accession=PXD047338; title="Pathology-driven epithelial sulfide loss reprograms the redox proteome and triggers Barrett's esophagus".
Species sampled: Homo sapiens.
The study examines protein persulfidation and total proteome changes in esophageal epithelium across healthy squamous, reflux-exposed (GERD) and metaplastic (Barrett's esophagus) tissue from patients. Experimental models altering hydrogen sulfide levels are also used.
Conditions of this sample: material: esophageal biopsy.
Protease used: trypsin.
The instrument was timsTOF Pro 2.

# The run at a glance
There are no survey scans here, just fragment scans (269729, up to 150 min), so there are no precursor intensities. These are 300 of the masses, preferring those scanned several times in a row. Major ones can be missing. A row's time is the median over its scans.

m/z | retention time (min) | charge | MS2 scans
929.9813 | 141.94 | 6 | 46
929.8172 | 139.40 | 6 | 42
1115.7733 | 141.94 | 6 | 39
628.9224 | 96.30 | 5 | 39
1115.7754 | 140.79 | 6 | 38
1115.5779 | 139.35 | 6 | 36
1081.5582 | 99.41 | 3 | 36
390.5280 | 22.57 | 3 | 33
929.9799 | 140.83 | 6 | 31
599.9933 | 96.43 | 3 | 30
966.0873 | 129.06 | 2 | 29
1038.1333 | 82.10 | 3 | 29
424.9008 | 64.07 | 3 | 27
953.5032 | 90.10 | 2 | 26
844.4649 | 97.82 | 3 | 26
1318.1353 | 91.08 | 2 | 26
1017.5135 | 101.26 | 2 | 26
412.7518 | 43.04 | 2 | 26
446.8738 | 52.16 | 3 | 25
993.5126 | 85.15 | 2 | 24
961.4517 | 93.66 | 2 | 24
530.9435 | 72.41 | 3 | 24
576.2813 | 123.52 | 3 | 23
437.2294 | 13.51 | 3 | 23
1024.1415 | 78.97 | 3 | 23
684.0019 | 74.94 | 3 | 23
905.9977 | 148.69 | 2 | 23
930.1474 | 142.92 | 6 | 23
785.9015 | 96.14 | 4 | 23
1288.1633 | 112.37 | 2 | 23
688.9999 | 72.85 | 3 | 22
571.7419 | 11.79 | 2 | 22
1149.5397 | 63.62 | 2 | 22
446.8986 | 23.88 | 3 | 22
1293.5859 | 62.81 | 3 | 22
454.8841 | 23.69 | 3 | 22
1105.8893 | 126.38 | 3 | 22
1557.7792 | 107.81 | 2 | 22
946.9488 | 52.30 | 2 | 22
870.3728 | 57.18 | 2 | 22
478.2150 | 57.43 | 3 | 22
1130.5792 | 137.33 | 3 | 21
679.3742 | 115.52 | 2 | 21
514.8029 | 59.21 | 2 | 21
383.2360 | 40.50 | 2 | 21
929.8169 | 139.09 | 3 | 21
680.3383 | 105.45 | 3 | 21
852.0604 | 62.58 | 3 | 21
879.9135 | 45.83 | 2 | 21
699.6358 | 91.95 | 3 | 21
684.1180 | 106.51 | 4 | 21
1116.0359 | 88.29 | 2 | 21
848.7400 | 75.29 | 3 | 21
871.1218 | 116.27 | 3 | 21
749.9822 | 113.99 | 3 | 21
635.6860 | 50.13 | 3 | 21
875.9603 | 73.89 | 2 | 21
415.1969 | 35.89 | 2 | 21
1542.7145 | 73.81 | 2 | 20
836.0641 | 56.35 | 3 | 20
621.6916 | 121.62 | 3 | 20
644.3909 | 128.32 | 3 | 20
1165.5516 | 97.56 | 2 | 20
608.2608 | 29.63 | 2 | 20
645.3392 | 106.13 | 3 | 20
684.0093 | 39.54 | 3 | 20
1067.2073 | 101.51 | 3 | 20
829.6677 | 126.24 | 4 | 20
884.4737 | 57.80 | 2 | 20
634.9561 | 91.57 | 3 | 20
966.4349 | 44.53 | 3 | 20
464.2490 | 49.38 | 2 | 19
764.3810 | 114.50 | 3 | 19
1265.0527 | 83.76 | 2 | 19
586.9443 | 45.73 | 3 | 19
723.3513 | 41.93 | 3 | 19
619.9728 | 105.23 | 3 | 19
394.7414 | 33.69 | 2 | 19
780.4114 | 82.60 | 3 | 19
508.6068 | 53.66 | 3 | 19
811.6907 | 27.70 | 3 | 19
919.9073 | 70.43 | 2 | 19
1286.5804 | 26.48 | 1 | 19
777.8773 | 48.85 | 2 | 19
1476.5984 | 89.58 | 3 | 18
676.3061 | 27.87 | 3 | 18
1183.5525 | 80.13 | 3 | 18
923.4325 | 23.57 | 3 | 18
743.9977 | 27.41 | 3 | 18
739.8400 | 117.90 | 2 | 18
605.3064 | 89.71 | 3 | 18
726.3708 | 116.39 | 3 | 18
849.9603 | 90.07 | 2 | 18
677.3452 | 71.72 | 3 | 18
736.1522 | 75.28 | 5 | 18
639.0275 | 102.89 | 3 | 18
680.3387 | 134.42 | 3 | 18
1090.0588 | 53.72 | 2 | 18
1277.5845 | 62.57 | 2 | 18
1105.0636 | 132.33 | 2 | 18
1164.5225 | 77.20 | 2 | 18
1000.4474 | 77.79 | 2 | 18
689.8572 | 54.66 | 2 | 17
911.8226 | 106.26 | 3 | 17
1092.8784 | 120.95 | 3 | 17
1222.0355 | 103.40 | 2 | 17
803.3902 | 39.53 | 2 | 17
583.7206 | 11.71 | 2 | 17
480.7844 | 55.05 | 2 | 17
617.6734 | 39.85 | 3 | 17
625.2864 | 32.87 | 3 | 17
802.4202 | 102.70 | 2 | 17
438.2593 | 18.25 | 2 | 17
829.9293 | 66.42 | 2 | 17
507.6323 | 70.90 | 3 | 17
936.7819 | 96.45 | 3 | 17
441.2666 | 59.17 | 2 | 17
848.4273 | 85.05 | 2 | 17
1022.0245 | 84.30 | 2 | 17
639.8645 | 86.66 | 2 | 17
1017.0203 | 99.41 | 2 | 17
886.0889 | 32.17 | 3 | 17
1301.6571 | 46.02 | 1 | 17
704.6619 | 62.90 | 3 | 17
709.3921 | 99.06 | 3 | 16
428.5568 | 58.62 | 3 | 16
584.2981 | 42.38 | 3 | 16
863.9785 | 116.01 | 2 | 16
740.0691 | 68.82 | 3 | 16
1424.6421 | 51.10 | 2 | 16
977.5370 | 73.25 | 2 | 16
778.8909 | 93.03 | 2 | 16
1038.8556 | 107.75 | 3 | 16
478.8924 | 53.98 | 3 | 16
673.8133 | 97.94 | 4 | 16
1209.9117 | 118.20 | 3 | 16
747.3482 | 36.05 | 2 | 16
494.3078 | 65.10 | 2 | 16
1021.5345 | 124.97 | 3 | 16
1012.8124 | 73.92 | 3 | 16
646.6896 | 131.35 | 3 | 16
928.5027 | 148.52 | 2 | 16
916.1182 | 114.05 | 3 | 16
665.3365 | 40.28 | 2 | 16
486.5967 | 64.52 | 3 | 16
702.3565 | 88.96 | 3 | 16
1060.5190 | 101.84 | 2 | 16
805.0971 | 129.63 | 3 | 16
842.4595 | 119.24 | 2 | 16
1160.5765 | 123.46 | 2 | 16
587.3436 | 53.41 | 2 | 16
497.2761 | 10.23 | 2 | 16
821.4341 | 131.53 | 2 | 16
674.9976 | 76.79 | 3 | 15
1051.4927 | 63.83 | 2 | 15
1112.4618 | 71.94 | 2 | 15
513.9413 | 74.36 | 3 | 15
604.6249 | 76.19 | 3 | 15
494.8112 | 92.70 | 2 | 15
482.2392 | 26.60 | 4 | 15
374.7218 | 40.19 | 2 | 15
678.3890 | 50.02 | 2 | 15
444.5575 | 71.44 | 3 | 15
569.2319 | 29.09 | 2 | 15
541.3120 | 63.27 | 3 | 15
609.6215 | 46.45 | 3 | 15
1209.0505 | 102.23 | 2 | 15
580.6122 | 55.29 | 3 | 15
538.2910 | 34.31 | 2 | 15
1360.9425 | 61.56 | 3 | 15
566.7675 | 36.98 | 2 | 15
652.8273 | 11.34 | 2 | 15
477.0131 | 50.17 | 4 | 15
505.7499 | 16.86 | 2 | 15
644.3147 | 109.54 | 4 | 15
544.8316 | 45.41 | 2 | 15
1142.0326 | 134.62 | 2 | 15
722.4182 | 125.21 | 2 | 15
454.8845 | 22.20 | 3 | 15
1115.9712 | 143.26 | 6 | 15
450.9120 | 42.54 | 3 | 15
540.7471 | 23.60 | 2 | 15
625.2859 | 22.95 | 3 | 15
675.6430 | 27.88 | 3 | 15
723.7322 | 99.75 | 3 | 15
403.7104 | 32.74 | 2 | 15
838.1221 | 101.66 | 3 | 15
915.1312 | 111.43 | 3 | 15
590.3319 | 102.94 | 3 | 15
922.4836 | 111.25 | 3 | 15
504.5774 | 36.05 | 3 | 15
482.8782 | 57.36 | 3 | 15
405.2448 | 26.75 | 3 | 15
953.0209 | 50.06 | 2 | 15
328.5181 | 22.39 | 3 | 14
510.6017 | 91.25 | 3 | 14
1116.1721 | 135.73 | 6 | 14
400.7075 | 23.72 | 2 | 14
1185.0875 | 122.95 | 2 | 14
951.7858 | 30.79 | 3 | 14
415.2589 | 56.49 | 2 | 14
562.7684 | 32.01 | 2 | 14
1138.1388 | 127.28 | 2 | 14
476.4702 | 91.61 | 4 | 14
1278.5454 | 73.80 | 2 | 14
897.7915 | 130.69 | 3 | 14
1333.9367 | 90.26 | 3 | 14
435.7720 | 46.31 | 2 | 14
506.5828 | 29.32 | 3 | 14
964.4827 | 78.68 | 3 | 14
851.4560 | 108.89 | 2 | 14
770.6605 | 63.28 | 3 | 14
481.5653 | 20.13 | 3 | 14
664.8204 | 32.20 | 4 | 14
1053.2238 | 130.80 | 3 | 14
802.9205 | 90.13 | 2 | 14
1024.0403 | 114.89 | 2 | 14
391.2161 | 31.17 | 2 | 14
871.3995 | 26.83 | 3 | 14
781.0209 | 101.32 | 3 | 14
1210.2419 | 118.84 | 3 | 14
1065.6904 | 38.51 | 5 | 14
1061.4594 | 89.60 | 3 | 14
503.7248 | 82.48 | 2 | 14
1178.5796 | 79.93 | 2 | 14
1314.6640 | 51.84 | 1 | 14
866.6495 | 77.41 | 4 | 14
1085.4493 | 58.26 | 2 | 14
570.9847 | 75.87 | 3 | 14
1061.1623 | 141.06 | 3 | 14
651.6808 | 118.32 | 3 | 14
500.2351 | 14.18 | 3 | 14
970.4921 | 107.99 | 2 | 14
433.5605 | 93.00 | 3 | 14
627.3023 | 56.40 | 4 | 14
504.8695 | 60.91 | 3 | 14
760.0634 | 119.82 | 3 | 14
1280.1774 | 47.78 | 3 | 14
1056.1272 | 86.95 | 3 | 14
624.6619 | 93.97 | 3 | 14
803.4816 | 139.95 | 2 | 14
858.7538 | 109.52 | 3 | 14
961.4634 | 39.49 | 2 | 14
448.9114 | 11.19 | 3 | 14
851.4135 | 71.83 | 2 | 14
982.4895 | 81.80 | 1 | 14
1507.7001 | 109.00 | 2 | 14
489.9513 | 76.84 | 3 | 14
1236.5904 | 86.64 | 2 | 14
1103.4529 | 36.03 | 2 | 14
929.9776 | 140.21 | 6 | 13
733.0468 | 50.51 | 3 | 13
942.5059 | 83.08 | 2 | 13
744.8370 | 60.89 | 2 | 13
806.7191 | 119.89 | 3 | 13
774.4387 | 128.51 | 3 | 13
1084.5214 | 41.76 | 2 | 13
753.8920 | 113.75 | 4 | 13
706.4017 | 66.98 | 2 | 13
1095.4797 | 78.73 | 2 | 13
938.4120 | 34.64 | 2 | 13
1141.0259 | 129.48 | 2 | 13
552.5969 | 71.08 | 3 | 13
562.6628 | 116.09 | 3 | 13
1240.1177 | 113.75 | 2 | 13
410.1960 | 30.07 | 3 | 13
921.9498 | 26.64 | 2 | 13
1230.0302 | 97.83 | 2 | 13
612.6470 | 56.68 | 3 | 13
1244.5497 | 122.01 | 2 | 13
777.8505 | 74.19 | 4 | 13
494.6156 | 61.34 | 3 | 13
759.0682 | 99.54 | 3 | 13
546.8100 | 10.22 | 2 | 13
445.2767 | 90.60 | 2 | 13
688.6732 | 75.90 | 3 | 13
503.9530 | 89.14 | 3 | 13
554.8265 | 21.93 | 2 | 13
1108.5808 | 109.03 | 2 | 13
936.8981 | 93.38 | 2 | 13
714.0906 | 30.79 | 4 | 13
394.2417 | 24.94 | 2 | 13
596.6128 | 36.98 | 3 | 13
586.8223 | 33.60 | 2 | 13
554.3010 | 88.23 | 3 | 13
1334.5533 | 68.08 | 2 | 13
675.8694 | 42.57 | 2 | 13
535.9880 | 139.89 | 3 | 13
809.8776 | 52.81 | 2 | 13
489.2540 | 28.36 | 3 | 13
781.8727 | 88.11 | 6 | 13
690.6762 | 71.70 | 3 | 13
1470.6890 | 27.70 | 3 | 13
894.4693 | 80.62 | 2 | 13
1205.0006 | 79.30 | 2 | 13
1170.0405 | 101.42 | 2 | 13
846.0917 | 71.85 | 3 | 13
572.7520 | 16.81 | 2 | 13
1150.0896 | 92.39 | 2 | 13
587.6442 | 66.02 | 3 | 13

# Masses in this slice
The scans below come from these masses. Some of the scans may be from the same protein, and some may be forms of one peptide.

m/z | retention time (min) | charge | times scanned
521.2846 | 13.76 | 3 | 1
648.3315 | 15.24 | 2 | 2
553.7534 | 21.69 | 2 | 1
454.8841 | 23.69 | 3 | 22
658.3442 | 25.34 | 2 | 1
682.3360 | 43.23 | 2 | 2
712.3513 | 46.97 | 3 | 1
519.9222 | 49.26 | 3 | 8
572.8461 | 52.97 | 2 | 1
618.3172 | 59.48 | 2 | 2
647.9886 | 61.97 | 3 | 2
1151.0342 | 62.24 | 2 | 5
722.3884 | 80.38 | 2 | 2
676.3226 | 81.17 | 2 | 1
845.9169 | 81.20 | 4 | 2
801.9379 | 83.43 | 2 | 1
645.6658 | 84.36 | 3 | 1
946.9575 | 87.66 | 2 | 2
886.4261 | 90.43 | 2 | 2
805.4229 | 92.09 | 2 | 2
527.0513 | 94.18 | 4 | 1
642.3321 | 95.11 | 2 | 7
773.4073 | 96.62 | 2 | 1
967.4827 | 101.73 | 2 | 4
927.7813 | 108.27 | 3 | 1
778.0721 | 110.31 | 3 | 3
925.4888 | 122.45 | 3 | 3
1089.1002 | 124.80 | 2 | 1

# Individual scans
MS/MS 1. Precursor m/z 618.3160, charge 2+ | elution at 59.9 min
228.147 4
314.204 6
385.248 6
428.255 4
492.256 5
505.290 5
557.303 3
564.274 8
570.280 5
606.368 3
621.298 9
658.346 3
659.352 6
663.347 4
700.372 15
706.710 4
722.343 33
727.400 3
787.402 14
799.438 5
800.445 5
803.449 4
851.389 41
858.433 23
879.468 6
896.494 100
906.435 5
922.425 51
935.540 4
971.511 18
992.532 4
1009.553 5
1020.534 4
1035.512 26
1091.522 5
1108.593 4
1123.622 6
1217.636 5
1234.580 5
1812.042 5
Ranked matches:
#1 SILAETEGM[+15.9949]LR: 0.99
Assigned peaks:
mz,ion
314.204,b3+
385.248,b4+
492.256,y4+
557.303,y5-CH4SO+
621.298,y5+
658.346,y6-CH4SO+
722.343,y6+
851.389,y7+
922.425,y8+
971.511,y9-CH4SO+
1035.512,y9+
Another precursor seems to contribute: LNIPVSQVNPR/2 at m/z 618.85, with y6+ 700.372, y7+ 799.438, y8+ 896.494, y10+ 1123.622

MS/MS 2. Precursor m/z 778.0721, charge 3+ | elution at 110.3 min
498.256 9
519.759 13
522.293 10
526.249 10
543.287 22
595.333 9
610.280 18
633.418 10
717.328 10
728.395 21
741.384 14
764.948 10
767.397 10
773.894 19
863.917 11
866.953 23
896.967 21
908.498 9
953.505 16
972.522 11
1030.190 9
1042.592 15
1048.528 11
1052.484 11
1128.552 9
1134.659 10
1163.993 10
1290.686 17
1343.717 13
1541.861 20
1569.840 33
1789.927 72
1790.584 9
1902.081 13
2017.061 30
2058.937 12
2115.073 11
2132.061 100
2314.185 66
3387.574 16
Ranked matches:
#1 SLDNLGYNLYHPLGSELASIR: 0.90
Assigned peaks:
mz,ion
526.249,b5-NH3+
543.287,b5+
728.395,y13++
866.953,y15++
1042.592,y10+
1569.840,y14+
1789.927,y16+
2017.061,y18+
2115.073,y19-NH3+
2132.061,y19+

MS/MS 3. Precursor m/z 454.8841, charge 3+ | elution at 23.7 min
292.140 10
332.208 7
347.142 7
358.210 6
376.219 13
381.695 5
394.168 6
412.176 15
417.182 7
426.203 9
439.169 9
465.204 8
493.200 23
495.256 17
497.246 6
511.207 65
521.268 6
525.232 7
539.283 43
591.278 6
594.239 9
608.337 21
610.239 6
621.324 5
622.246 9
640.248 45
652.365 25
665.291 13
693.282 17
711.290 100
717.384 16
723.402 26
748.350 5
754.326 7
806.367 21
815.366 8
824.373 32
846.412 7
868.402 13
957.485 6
Ranked matches: no confident match

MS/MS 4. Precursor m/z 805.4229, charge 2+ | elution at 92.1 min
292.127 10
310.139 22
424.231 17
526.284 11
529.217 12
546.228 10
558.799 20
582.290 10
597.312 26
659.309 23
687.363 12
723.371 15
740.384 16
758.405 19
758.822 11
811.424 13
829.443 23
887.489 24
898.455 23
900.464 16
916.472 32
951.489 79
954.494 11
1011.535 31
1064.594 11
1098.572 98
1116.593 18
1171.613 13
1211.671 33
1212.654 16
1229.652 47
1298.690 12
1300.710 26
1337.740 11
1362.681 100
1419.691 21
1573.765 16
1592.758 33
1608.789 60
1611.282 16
Ranked matches:
#1 QVTITGSAASISLAQY: 0.90
Assigned peaks:
mz,ion
292.127,y2-H2O+
310.139,y2+
526.284,b5-NH3+
687.363,b7+
740.384,b8-H2O+
758.405,b8+
811.424,b9-H2O+
829.443,b9+
898.455,b10-H2O+
916.472,b10+
1011.535,b11-H2O+
1098.572,b12-H2O+
1116.593,b12+
1211.671,b13-H2O+
1212.654,b13-NH3+
1300.710,b14+

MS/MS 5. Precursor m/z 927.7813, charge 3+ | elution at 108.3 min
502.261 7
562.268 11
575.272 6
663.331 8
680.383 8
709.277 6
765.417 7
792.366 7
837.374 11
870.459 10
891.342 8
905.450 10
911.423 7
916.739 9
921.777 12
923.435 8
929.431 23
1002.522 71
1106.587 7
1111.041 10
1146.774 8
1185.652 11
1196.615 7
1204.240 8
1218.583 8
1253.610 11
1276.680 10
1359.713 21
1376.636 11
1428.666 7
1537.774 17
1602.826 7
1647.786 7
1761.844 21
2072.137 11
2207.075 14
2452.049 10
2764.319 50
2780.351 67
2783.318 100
Ranked matches:
#1 QFEGLADKLSFGLEDEPLETATKEN: 0.90
Assigned peaks:
mz,ion
575.272,b5+
663.331,y6+
792.366,y7+
905.450,y8+
921.777,precursor-H2O+++
1002.522,b9+
1253.610,y23++
1761.844,b16-H2O+
2207.075,y20+

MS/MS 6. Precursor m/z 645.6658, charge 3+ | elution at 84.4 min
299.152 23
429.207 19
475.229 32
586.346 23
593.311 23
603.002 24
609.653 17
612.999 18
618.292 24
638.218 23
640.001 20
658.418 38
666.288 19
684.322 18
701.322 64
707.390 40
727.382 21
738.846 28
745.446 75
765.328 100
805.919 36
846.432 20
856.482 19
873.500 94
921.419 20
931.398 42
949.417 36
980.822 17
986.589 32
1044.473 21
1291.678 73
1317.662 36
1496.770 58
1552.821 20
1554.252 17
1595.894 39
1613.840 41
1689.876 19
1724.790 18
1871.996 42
Ranked matches:
#1 M[+15.9949]NKEVM[+15.9949]PSIQSLDALVK: 0.90
Assigned peaks:
mz,ion
618.292,b5+
658.418,y6+
745.446,y7+
765.328,b6+
856.482,y8-NH3+
873.500,y8+
921.419,a8+
931.398,b8-H2O+
949.417,b8+
986.589,y9+

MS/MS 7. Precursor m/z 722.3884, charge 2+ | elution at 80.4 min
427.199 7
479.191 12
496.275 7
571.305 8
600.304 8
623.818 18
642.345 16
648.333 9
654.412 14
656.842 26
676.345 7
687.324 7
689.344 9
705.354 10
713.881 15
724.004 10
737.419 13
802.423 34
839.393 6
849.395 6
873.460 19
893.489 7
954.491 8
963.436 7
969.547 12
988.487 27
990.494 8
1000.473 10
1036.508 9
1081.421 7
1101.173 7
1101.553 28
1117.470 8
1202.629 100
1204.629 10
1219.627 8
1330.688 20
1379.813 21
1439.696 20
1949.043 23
Ranked matches:
#1 IQTLDALNDALEK: 0.99
Assigned peaks:
mz,ion
571.305,b5+
642.345,b6+
656.842,y12-H2O++
689.344,y6+
713.881,precursor-NH3++
737.419,b7-H2O+
802.423,y7+
873.460,y8+
988.487,y9+
1202.629,y11+
1330.688,y12+

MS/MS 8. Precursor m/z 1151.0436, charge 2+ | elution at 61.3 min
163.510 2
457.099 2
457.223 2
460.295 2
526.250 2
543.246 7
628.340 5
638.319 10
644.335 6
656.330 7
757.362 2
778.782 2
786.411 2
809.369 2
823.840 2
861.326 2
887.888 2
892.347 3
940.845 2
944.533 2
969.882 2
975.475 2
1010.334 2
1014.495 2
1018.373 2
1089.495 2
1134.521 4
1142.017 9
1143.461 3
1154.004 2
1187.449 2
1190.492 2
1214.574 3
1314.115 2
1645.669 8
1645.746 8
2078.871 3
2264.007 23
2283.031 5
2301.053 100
Ranked matches: unidentified

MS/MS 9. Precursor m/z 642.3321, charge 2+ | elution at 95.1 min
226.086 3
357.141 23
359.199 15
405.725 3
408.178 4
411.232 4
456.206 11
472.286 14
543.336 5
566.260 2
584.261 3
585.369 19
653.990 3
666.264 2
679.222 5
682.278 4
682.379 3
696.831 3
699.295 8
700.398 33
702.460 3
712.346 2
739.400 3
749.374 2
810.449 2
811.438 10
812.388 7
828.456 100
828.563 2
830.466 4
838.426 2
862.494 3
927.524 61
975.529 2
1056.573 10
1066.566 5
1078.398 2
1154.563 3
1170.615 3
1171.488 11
Ranked matches:
#1 [+42.0106]-ANEVQDLLSPR: 0.99
Assigned peaks:
mz,ion
357.141,b3+
359.199,y3+
405.725,y7-H2O++
456.206,b4+
472.286,y4+
566.260,b5-H2O+
584.261,b5+
585.369,y5+
682.278,b6-NH3+
682.379,y6-H2O+
699.295,b6+
700.398,y6+
810.449,y7-H2O+
811.438,y7-NH3+
812.388,b7+
828.456,y7+
927.524,y8+
1056.573,y9+
1170.615,y10+

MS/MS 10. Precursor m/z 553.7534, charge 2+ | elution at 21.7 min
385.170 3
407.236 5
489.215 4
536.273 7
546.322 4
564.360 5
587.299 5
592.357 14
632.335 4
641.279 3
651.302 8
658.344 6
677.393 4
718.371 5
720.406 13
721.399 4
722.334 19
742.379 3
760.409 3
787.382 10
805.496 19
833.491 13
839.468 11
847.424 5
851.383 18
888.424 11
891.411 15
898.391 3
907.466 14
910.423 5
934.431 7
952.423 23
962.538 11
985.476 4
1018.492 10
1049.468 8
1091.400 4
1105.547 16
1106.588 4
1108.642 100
Ranked matches:
#1 GPTEADELM[+15.9949]K: 0.99
Assigned peaks:
mz,ion
385.170,b4+
407.236,y3+
536.273,y4+
587.299,y5-CH4SO+
651.302,y5+
722.334,y6+
787.382,y7-CH4SO+
851.383,y7+
888.424,y8-CH4SO+
934.431,y8-H2O+
952.423,y8+
985.476,y9-CH4SO+
1049.468,y9+

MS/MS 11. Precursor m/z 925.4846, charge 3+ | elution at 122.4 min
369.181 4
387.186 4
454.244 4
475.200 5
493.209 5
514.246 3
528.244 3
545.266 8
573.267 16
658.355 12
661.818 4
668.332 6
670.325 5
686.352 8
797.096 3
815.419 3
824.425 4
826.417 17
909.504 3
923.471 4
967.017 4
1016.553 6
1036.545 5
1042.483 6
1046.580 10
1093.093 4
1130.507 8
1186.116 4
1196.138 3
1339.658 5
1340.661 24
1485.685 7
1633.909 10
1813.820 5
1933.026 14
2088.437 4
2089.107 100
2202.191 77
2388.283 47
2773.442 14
Ranked matches:
#1 GTDLWLGVDALGLNIYEKDDKLTPK: 0.90
Assigned peaks:
mz,ion
369.181,b4-H2O+
387.186,b4+
573.267,b5+
658.355,a6+
686.352,b6+
824.425,b8-H2O+
909.504,y16++
967.017,y17++
1016.553,y18++
1036.545,y19-NH3++
1093.093,y20-NH3++
1933.026,y17+
2089.107,y19+
2202.191,y20+
2388.283,y21+

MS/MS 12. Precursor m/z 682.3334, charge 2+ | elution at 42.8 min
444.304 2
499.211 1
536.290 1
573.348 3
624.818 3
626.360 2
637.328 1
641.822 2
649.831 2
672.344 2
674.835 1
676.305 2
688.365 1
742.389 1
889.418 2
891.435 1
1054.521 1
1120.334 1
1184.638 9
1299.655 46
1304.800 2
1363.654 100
Ranked matches:
#1 DLTQM[+15.9949]ADELRR: 0.90
Assigned peaks:
mz,ion
444.304,y3+
573.348,y4+
624.818,y10++
676.305,b6+
688.365,y5+
742.389,y6-NH3+
889.418,y7-NH3+
1184.638,y10-CH4SO+
1363.654,precursor+

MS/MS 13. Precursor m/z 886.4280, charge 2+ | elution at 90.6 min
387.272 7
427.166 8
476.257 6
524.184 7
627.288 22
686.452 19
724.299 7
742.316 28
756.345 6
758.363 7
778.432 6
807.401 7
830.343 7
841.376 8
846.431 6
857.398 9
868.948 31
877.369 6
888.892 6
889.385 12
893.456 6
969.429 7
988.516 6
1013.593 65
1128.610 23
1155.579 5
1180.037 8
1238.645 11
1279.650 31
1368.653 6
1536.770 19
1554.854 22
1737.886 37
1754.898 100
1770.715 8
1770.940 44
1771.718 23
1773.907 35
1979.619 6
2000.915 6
Ranked matches: no peptide assigned

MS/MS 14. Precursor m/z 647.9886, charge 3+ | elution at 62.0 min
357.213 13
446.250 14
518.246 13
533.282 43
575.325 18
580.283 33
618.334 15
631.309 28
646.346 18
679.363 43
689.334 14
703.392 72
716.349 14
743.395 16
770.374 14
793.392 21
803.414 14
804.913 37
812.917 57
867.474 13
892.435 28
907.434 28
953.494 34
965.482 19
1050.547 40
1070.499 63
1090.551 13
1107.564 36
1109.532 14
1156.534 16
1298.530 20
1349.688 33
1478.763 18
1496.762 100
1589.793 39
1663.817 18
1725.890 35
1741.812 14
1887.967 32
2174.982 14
Ranked matches:
#1 [+42.0106]-SSTQFNKGPSYGLSAEVK: 0.99
Assigned peaks:
mz,ion
357.213,y3-H2O+
618.334,y12++
703.392,y7+
812.917,y15++
953.494,y9+
1050.547,y10+
1090.551,y11-NH3+
1107.564,y11+
1349.688,y13+
1478.763,y14-H2O+
1496.762,y14+
1725.890,y16+
Another precursor seems to contribute: LLYNNVSNFGR/2 at m/z 648.84, with y5+ 580.283, y7+ 793.392, y8+ 907.434, y9+ 1070.499

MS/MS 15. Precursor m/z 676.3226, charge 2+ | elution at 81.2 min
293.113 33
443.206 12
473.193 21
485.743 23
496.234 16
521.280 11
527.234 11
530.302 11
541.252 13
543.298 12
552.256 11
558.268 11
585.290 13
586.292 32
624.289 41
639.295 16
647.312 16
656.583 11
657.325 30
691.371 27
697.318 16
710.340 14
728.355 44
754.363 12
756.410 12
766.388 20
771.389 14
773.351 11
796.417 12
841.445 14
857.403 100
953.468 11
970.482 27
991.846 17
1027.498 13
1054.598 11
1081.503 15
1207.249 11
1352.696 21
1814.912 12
Ranked matches:
#1 SQEQLAAELAEY: 0.99
Assigned peaks:
mz,ion
293.113,y2-H2O+
473.193,b4+
586.292,b5+
624.289,y5+
657.325,b6+
710.340,b7-H2O+
728.355,b7+
857.403,b8+
953.468,b9-NH3+
970.482,b9+

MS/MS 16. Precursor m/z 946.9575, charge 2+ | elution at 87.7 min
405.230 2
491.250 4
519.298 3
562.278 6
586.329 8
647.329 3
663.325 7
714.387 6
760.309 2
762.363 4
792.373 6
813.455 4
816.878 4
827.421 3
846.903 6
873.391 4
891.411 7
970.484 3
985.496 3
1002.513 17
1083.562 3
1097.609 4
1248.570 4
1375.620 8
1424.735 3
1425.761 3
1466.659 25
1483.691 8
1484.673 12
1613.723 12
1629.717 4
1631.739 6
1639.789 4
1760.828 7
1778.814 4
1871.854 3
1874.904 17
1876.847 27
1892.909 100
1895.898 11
Ranked matches:
#1 LSFGLEDEPLETATKEN: 0.99
Assigned peaks:
mz,ion
491.250,y4+
562.278,y5+
647.329,b6+
663.325,y6+
762.363,b7+
792.373,y7+
846.903,y15++
873.391,b8-H2O+
891.411,b8+
985.496,y9-NH3+
1002.513,y9+
1375.620,y12+
1760.828,b16+
1892.909,precursor+

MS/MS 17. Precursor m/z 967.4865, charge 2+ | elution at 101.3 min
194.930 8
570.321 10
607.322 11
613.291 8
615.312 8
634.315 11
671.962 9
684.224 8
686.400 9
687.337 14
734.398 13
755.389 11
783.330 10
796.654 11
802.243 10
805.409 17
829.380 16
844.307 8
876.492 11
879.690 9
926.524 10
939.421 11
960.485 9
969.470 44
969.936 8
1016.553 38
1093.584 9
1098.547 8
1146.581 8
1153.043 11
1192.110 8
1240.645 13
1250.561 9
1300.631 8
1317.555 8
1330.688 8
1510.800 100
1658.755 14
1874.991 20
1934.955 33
Ranked matches:
#1 EFFPIADGDQQSPIEIK: 0.90
Assigned peaks:
mz,ion
615.312,y11++
634.315,b5+
686.400,y6+
687.337,b6-H2O+
1300.631,y12+
1317.555,b12-H2O+
1510.800,y14+

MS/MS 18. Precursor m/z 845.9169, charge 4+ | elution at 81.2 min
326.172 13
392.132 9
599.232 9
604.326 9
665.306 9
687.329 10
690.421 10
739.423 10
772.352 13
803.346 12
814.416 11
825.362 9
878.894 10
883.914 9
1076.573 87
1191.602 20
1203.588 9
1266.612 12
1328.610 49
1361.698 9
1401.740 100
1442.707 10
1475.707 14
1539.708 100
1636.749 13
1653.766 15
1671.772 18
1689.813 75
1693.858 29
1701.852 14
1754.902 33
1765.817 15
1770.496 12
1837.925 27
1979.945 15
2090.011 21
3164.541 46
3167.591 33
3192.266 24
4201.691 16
Ranked matches:
#1 SQPM[+31.9898]MPVSRPM[+15.9949]GPVPNPQPIDPASLEEFKR: 0.15
#2 SQPMM[+31.9898]PVSRPM[+15.9949]GPVPNPQPIDPASLEEFKR: 0.15
Assigned peaks for the first candidate:
mz,ion
326.172,int(PID)
392.132,int(PM[+31.9898]M)
772.352,b14++
803.346,b7+
1076.573,y9+
1191.602,y10+
1328.610,b25-NH3++
1401.740,y12+
1539.708,b28++
1837.925,y16+
1979.945,b18+

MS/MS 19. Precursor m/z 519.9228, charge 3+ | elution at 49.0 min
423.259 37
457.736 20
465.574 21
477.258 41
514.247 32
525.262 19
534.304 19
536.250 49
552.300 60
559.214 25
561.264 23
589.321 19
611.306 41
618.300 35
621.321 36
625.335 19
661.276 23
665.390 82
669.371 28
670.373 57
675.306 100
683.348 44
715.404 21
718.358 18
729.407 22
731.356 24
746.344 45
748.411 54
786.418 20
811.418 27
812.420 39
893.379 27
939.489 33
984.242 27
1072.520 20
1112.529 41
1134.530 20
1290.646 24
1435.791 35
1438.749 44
Ranked matches:
#1 GM[+15.9949]LKDNAM[+15.9949]LEYLK: 0.99
Assigned peaks:
mz,ion
423.259,y3+
514.247,precursor-NH3+++
552.300,y4+
561.264,b5+
665.390,y5+
675.306,b6+
746.344,b7+
812.420,y6+
893.379,b8+
1112.529,y9+

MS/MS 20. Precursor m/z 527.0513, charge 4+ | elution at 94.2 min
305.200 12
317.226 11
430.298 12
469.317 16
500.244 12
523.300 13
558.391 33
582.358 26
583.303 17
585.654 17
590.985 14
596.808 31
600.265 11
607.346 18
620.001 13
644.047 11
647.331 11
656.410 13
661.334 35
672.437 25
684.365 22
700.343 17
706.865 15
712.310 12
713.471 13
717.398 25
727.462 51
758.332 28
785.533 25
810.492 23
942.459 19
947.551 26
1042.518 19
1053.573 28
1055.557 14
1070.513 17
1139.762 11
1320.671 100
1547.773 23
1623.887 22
Ranked matches: unknown

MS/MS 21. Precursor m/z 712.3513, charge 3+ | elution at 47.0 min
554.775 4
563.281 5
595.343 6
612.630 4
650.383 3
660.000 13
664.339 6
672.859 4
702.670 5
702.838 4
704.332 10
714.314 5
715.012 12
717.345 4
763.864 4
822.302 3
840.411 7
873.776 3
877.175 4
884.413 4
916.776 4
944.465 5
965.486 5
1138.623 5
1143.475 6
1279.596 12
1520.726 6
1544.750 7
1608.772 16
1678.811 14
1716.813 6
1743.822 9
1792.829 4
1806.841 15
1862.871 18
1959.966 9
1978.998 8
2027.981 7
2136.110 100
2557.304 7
Ranked matches:
#1 ASLGQASIQN[+0.9840]GKDSLTM[+15.9949]PGSR: 0.25
#2 ASLGQASIQN[+0.9840]GKDSLTMP[+15.9949]GSR: 0.20
Assigned peaks for the first candidate:
mz,ion
704.332,y13++
1279.596,y12+
1520.726,y14+
1678.811,y16+
1959.966,y19-NH3+

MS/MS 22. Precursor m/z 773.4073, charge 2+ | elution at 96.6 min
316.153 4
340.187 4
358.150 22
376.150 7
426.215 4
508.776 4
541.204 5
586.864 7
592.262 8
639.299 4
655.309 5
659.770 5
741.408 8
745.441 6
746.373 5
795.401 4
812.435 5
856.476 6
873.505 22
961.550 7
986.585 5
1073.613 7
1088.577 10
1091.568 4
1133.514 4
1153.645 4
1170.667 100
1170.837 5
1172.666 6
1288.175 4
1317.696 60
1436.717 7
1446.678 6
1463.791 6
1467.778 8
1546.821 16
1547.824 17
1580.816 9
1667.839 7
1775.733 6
Compared with scan 6, the neutral mass is about 389.18 Da lighter. The peaks in common include scan 6's y7+, y8+ and y9+. Shifted by that mass: that scan's b6+ to 376.150 (b3+ here).
Ranked matches:
#1 EVM[+15.9949]PSIQSLDALVK: 0.90
Assigned peaks:
mz,ion
376.150,b3+
655.309,b6-H2O+
741.408,precursor-CH4SO++
745.441,y7+
856.476,y8-NH3+
873.505,y8+
986.585,y9+
1073.613,y10+
1153.645,y11-NH3+
1170.667,y11+
1317.696,y12+

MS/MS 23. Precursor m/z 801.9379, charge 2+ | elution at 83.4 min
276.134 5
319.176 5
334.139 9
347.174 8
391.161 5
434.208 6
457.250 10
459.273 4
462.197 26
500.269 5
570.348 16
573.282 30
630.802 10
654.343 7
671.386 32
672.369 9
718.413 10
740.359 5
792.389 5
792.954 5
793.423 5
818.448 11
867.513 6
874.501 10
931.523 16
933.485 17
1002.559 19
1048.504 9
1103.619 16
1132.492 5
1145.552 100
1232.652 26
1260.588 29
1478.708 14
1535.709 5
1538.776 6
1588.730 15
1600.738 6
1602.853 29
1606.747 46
Ranked matches:
#1 SLGIETAGGVM[+15.9949]TPLIK: 0.75
#2 SLGIETAGGVMTP[+15.9949]LIK: 0.15
Assigned peaks for the first candidate:
mz,ion
500.269,b5+
654.343,b7-H2O+
718.413,y6+
793.423,precursor-NH3++
874.501,y8+
931.523,y9+
1002.559,y10+
1232.652,y12+

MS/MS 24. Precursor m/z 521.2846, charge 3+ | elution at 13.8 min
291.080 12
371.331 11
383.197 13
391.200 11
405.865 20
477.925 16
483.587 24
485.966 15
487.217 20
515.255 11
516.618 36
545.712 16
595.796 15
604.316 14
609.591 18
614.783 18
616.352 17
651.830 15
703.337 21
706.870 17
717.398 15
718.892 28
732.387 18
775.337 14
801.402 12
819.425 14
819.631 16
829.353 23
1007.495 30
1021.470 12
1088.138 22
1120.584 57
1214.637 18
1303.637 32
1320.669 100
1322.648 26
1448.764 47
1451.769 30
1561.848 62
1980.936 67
Ranked matches:
#1 LKEAISTSKEQEAK: 0.90
Assigned peaks:
mz,ion
651.830,y12-H2O++
732.387,y6+
801.402,y7-H2O+
819.425,y7+
1007.495,y9+
1120.584,y10+
1303.637,y12-NH3+
1320.669,y12+
1448.764,y13+
1561.848,precursor+

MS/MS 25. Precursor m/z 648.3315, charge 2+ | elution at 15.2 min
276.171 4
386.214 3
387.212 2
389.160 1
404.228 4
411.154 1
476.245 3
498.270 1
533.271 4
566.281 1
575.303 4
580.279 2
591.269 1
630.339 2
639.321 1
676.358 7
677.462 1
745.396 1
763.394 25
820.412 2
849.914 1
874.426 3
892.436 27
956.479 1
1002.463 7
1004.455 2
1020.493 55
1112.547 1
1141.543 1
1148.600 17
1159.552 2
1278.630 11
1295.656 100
Ranked matches:
#1 FKQESTVATER: 0.99
Assigned peaks:
mz,ion
276.171,b2+
386.214,b3-H2O+
404.228,b3+
476.245,y4+
533.271,b4+
566.281,y10-NH3++
639.321,precursor-H2O++
676.358,y6+
763.394,y7+
820.412,b7+
874.426,b8-NH3+
892.436,y8+
1020.493,y9+
1295.656,precursor+

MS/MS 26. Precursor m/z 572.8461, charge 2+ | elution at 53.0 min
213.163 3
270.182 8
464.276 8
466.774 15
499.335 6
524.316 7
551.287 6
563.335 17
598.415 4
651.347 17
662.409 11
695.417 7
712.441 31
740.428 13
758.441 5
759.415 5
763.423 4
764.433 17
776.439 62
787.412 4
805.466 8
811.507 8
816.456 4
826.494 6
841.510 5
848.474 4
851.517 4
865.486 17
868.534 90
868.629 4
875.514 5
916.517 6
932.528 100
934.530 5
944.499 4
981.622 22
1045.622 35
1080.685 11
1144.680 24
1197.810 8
Ranked matches:
#1 VLGVNVM[+15.9949]LRK: 0.99
Assigned peaks:
mz,ion
213.163,b2+
270.182,b3+
466.774,y8++
499.335,y4-CH4SO+
563.335,y4+
662.409,y5+
759.415,y6-NH3+
776.439,y6+
868.534,y8-CH4SO+
875.514,y7+
932.528,y8+
981.622,y9-CH4SO+
1045.622,y9+

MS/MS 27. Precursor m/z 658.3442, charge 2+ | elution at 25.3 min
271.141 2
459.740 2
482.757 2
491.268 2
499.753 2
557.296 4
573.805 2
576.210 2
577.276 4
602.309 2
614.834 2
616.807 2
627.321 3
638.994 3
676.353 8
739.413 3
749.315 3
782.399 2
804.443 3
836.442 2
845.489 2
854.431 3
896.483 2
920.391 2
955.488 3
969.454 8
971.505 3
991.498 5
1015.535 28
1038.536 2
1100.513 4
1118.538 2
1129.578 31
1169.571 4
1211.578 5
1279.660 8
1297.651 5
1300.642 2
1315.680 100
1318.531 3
Ranked matches:
#1 SVNPNKVDDLSK: 0.99
Assigned peaks:
mz,ion
459.740,y8++
499.753,y9-NH3++
577.276,y5+
614.834,y11++
676.353,y6+
739.413,b7+
804.443,y7+
854.431,b8+
969.454,b9+
1015.535,y9+
1129.578,y10+
1169.571,b11+
1315.680,precursor+

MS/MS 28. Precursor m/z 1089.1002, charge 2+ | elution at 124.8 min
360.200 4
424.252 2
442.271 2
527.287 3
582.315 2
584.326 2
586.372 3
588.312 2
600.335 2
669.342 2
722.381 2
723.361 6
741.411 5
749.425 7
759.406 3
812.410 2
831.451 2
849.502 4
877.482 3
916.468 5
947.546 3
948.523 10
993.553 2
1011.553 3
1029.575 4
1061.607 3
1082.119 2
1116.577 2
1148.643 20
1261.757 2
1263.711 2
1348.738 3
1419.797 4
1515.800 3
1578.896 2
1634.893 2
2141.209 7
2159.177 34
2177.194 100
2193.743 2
Compared with scan 4, this peptide measures about 567.35 Da heavier. Shared peaks include scan 4's b10+ and b12+. Shifted by that mass: scan 4's y2+ to 877.482 (y7+ here).
Ranked matches:
#1 QVTITGSAASISLAQYLINAR: 0.99
Assigned peaks:
mz,ion
360.200,y3+
424.252,b4-H2O+
442.271,b4+
582.315,b6-H2O+
586.372,y5+
600.335,b6+
749.425,y6+
812.410,b9-NH3+
877.482,y7+
916.468,b10+
948.523,y8+
1011.553,b11-H2O+
1029.575,b11+
1061.607,y9+
1116.577,b12+
1148.643,y10+
1348.738,y12+
1419.797,y13+
1634.893,y16+
2177.194,precursor+

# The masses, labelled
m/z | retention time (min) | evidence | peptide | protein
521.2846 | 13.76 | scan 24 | LKEAISTSKEQEAK | SNAP29
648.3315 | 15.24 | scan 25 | FKQESTVATER | PNN
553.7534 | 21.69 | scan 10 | GPTEADELM[+15.9949]K | G6PD
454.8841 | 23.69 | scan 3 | no label | -
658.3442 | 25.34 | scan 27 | SVNPNKVDDLSK | GKN1
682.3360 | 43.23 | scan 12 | DLTQM[+15.9949]ADELRR | NAA10
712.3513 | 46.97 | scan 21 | ASLGQASIQN[+0.9840]GKDSLTM[+15.9949]PGSR (only a guess) | MARK2, if the peptide is right
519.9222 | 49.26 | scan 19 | GM[+15.9949]LKDNAM[+15.9949]LEYLK | EZR
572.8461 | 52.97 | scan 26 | VLGVNVM[+15.9949]LRK | CRABP2
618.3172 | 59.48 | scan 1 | SILAETEGM[+15.9949]LR | RRBP1
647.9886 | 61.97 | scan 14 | [+42.0106]-SSTQFNKGPSYGLSAEVK | CNN2
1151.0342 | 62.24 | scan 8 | no label | -
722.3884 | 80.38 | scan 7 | IQTLDALNDALEK | DAPL1
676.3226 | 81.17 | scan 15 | SQEQLAAELAEY | EZR
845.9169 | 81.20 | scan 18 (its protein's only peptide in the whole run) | SQPM[+31.9898]MPVSRPM[+15.9949]GPVPNPQPIDPASLEEFKR (only a guess) | PLVAP, if the peptide is right (rests on one peptide)
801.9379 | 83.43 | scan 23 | SLGIETAGGVM[+15.9949]TPLIK (site uncertain) | HSPA2
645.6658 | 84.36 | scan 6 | M[+15.9949]NKEVM[+15.9949]PSIQSLDALVK | GKN1
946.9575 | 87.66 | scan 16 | LSFGLEDEPLETATKEN | ERLIN2
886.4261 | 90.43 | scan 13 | no label | -
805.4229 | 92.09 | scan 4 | QVTITGSAASISLAQY | PCBP1 (or a close relative)
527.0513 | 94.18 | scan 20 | no label | -
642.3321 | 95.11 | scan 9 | [+42.0106]-ANEVQDLLSPR | DAPL1
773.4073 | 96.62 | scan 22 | EVM[+15.9949]PSIQSLDALVK | GKN1
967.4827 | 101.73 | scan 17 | EFFPIADGDQQSPIEIK | CA13
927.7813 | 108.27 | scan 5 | QFEGLADKLSFGLEDEPLETATKEN | ERLIN2
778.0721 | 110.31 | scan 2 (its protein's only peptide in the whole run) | SLDNLGYNLYHPLGSELASIR | PLVAP (rests on one peptide)
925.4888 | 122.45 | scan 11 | GTDLWLGVDALGLNIYEKDDKLTPK | EZR
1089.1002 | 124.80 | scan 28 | QVTITGSAASISLAQYLINAR | PCBP1

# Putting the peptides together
- Scans 4 and 28: 2 peptides of Poly(rC)-binding protein 1 (PCBP1, Q15365). These scans cover residues 326-346 of its 356 residues. 1 of the peptides could also come from a close relative.
- Scans 5 and 16: 2 peptides of Erlin-2 (ERLIN2, O94905). These scans cover residues 315-339 of its 339 residues.
- Scans 6, 22 and 27: 3 peptides of Gastrokine-1 (GKN1, Q9NS71). These scans cover residues 86-102 and 122-133 of its 185 residues.
- Scans 7 and 9: 2 peptides of Death-associated protein-like 1 (DAPL1, A0PJW8). These scans cover residues 2-12 and 57-69 of its 107 residues.
- Scans 11, 15 and 19: 3 peptides of Ezrin (EZR, P15311). These scans cover residues 181-193, 213-237 and 413-424 of its 586 residues.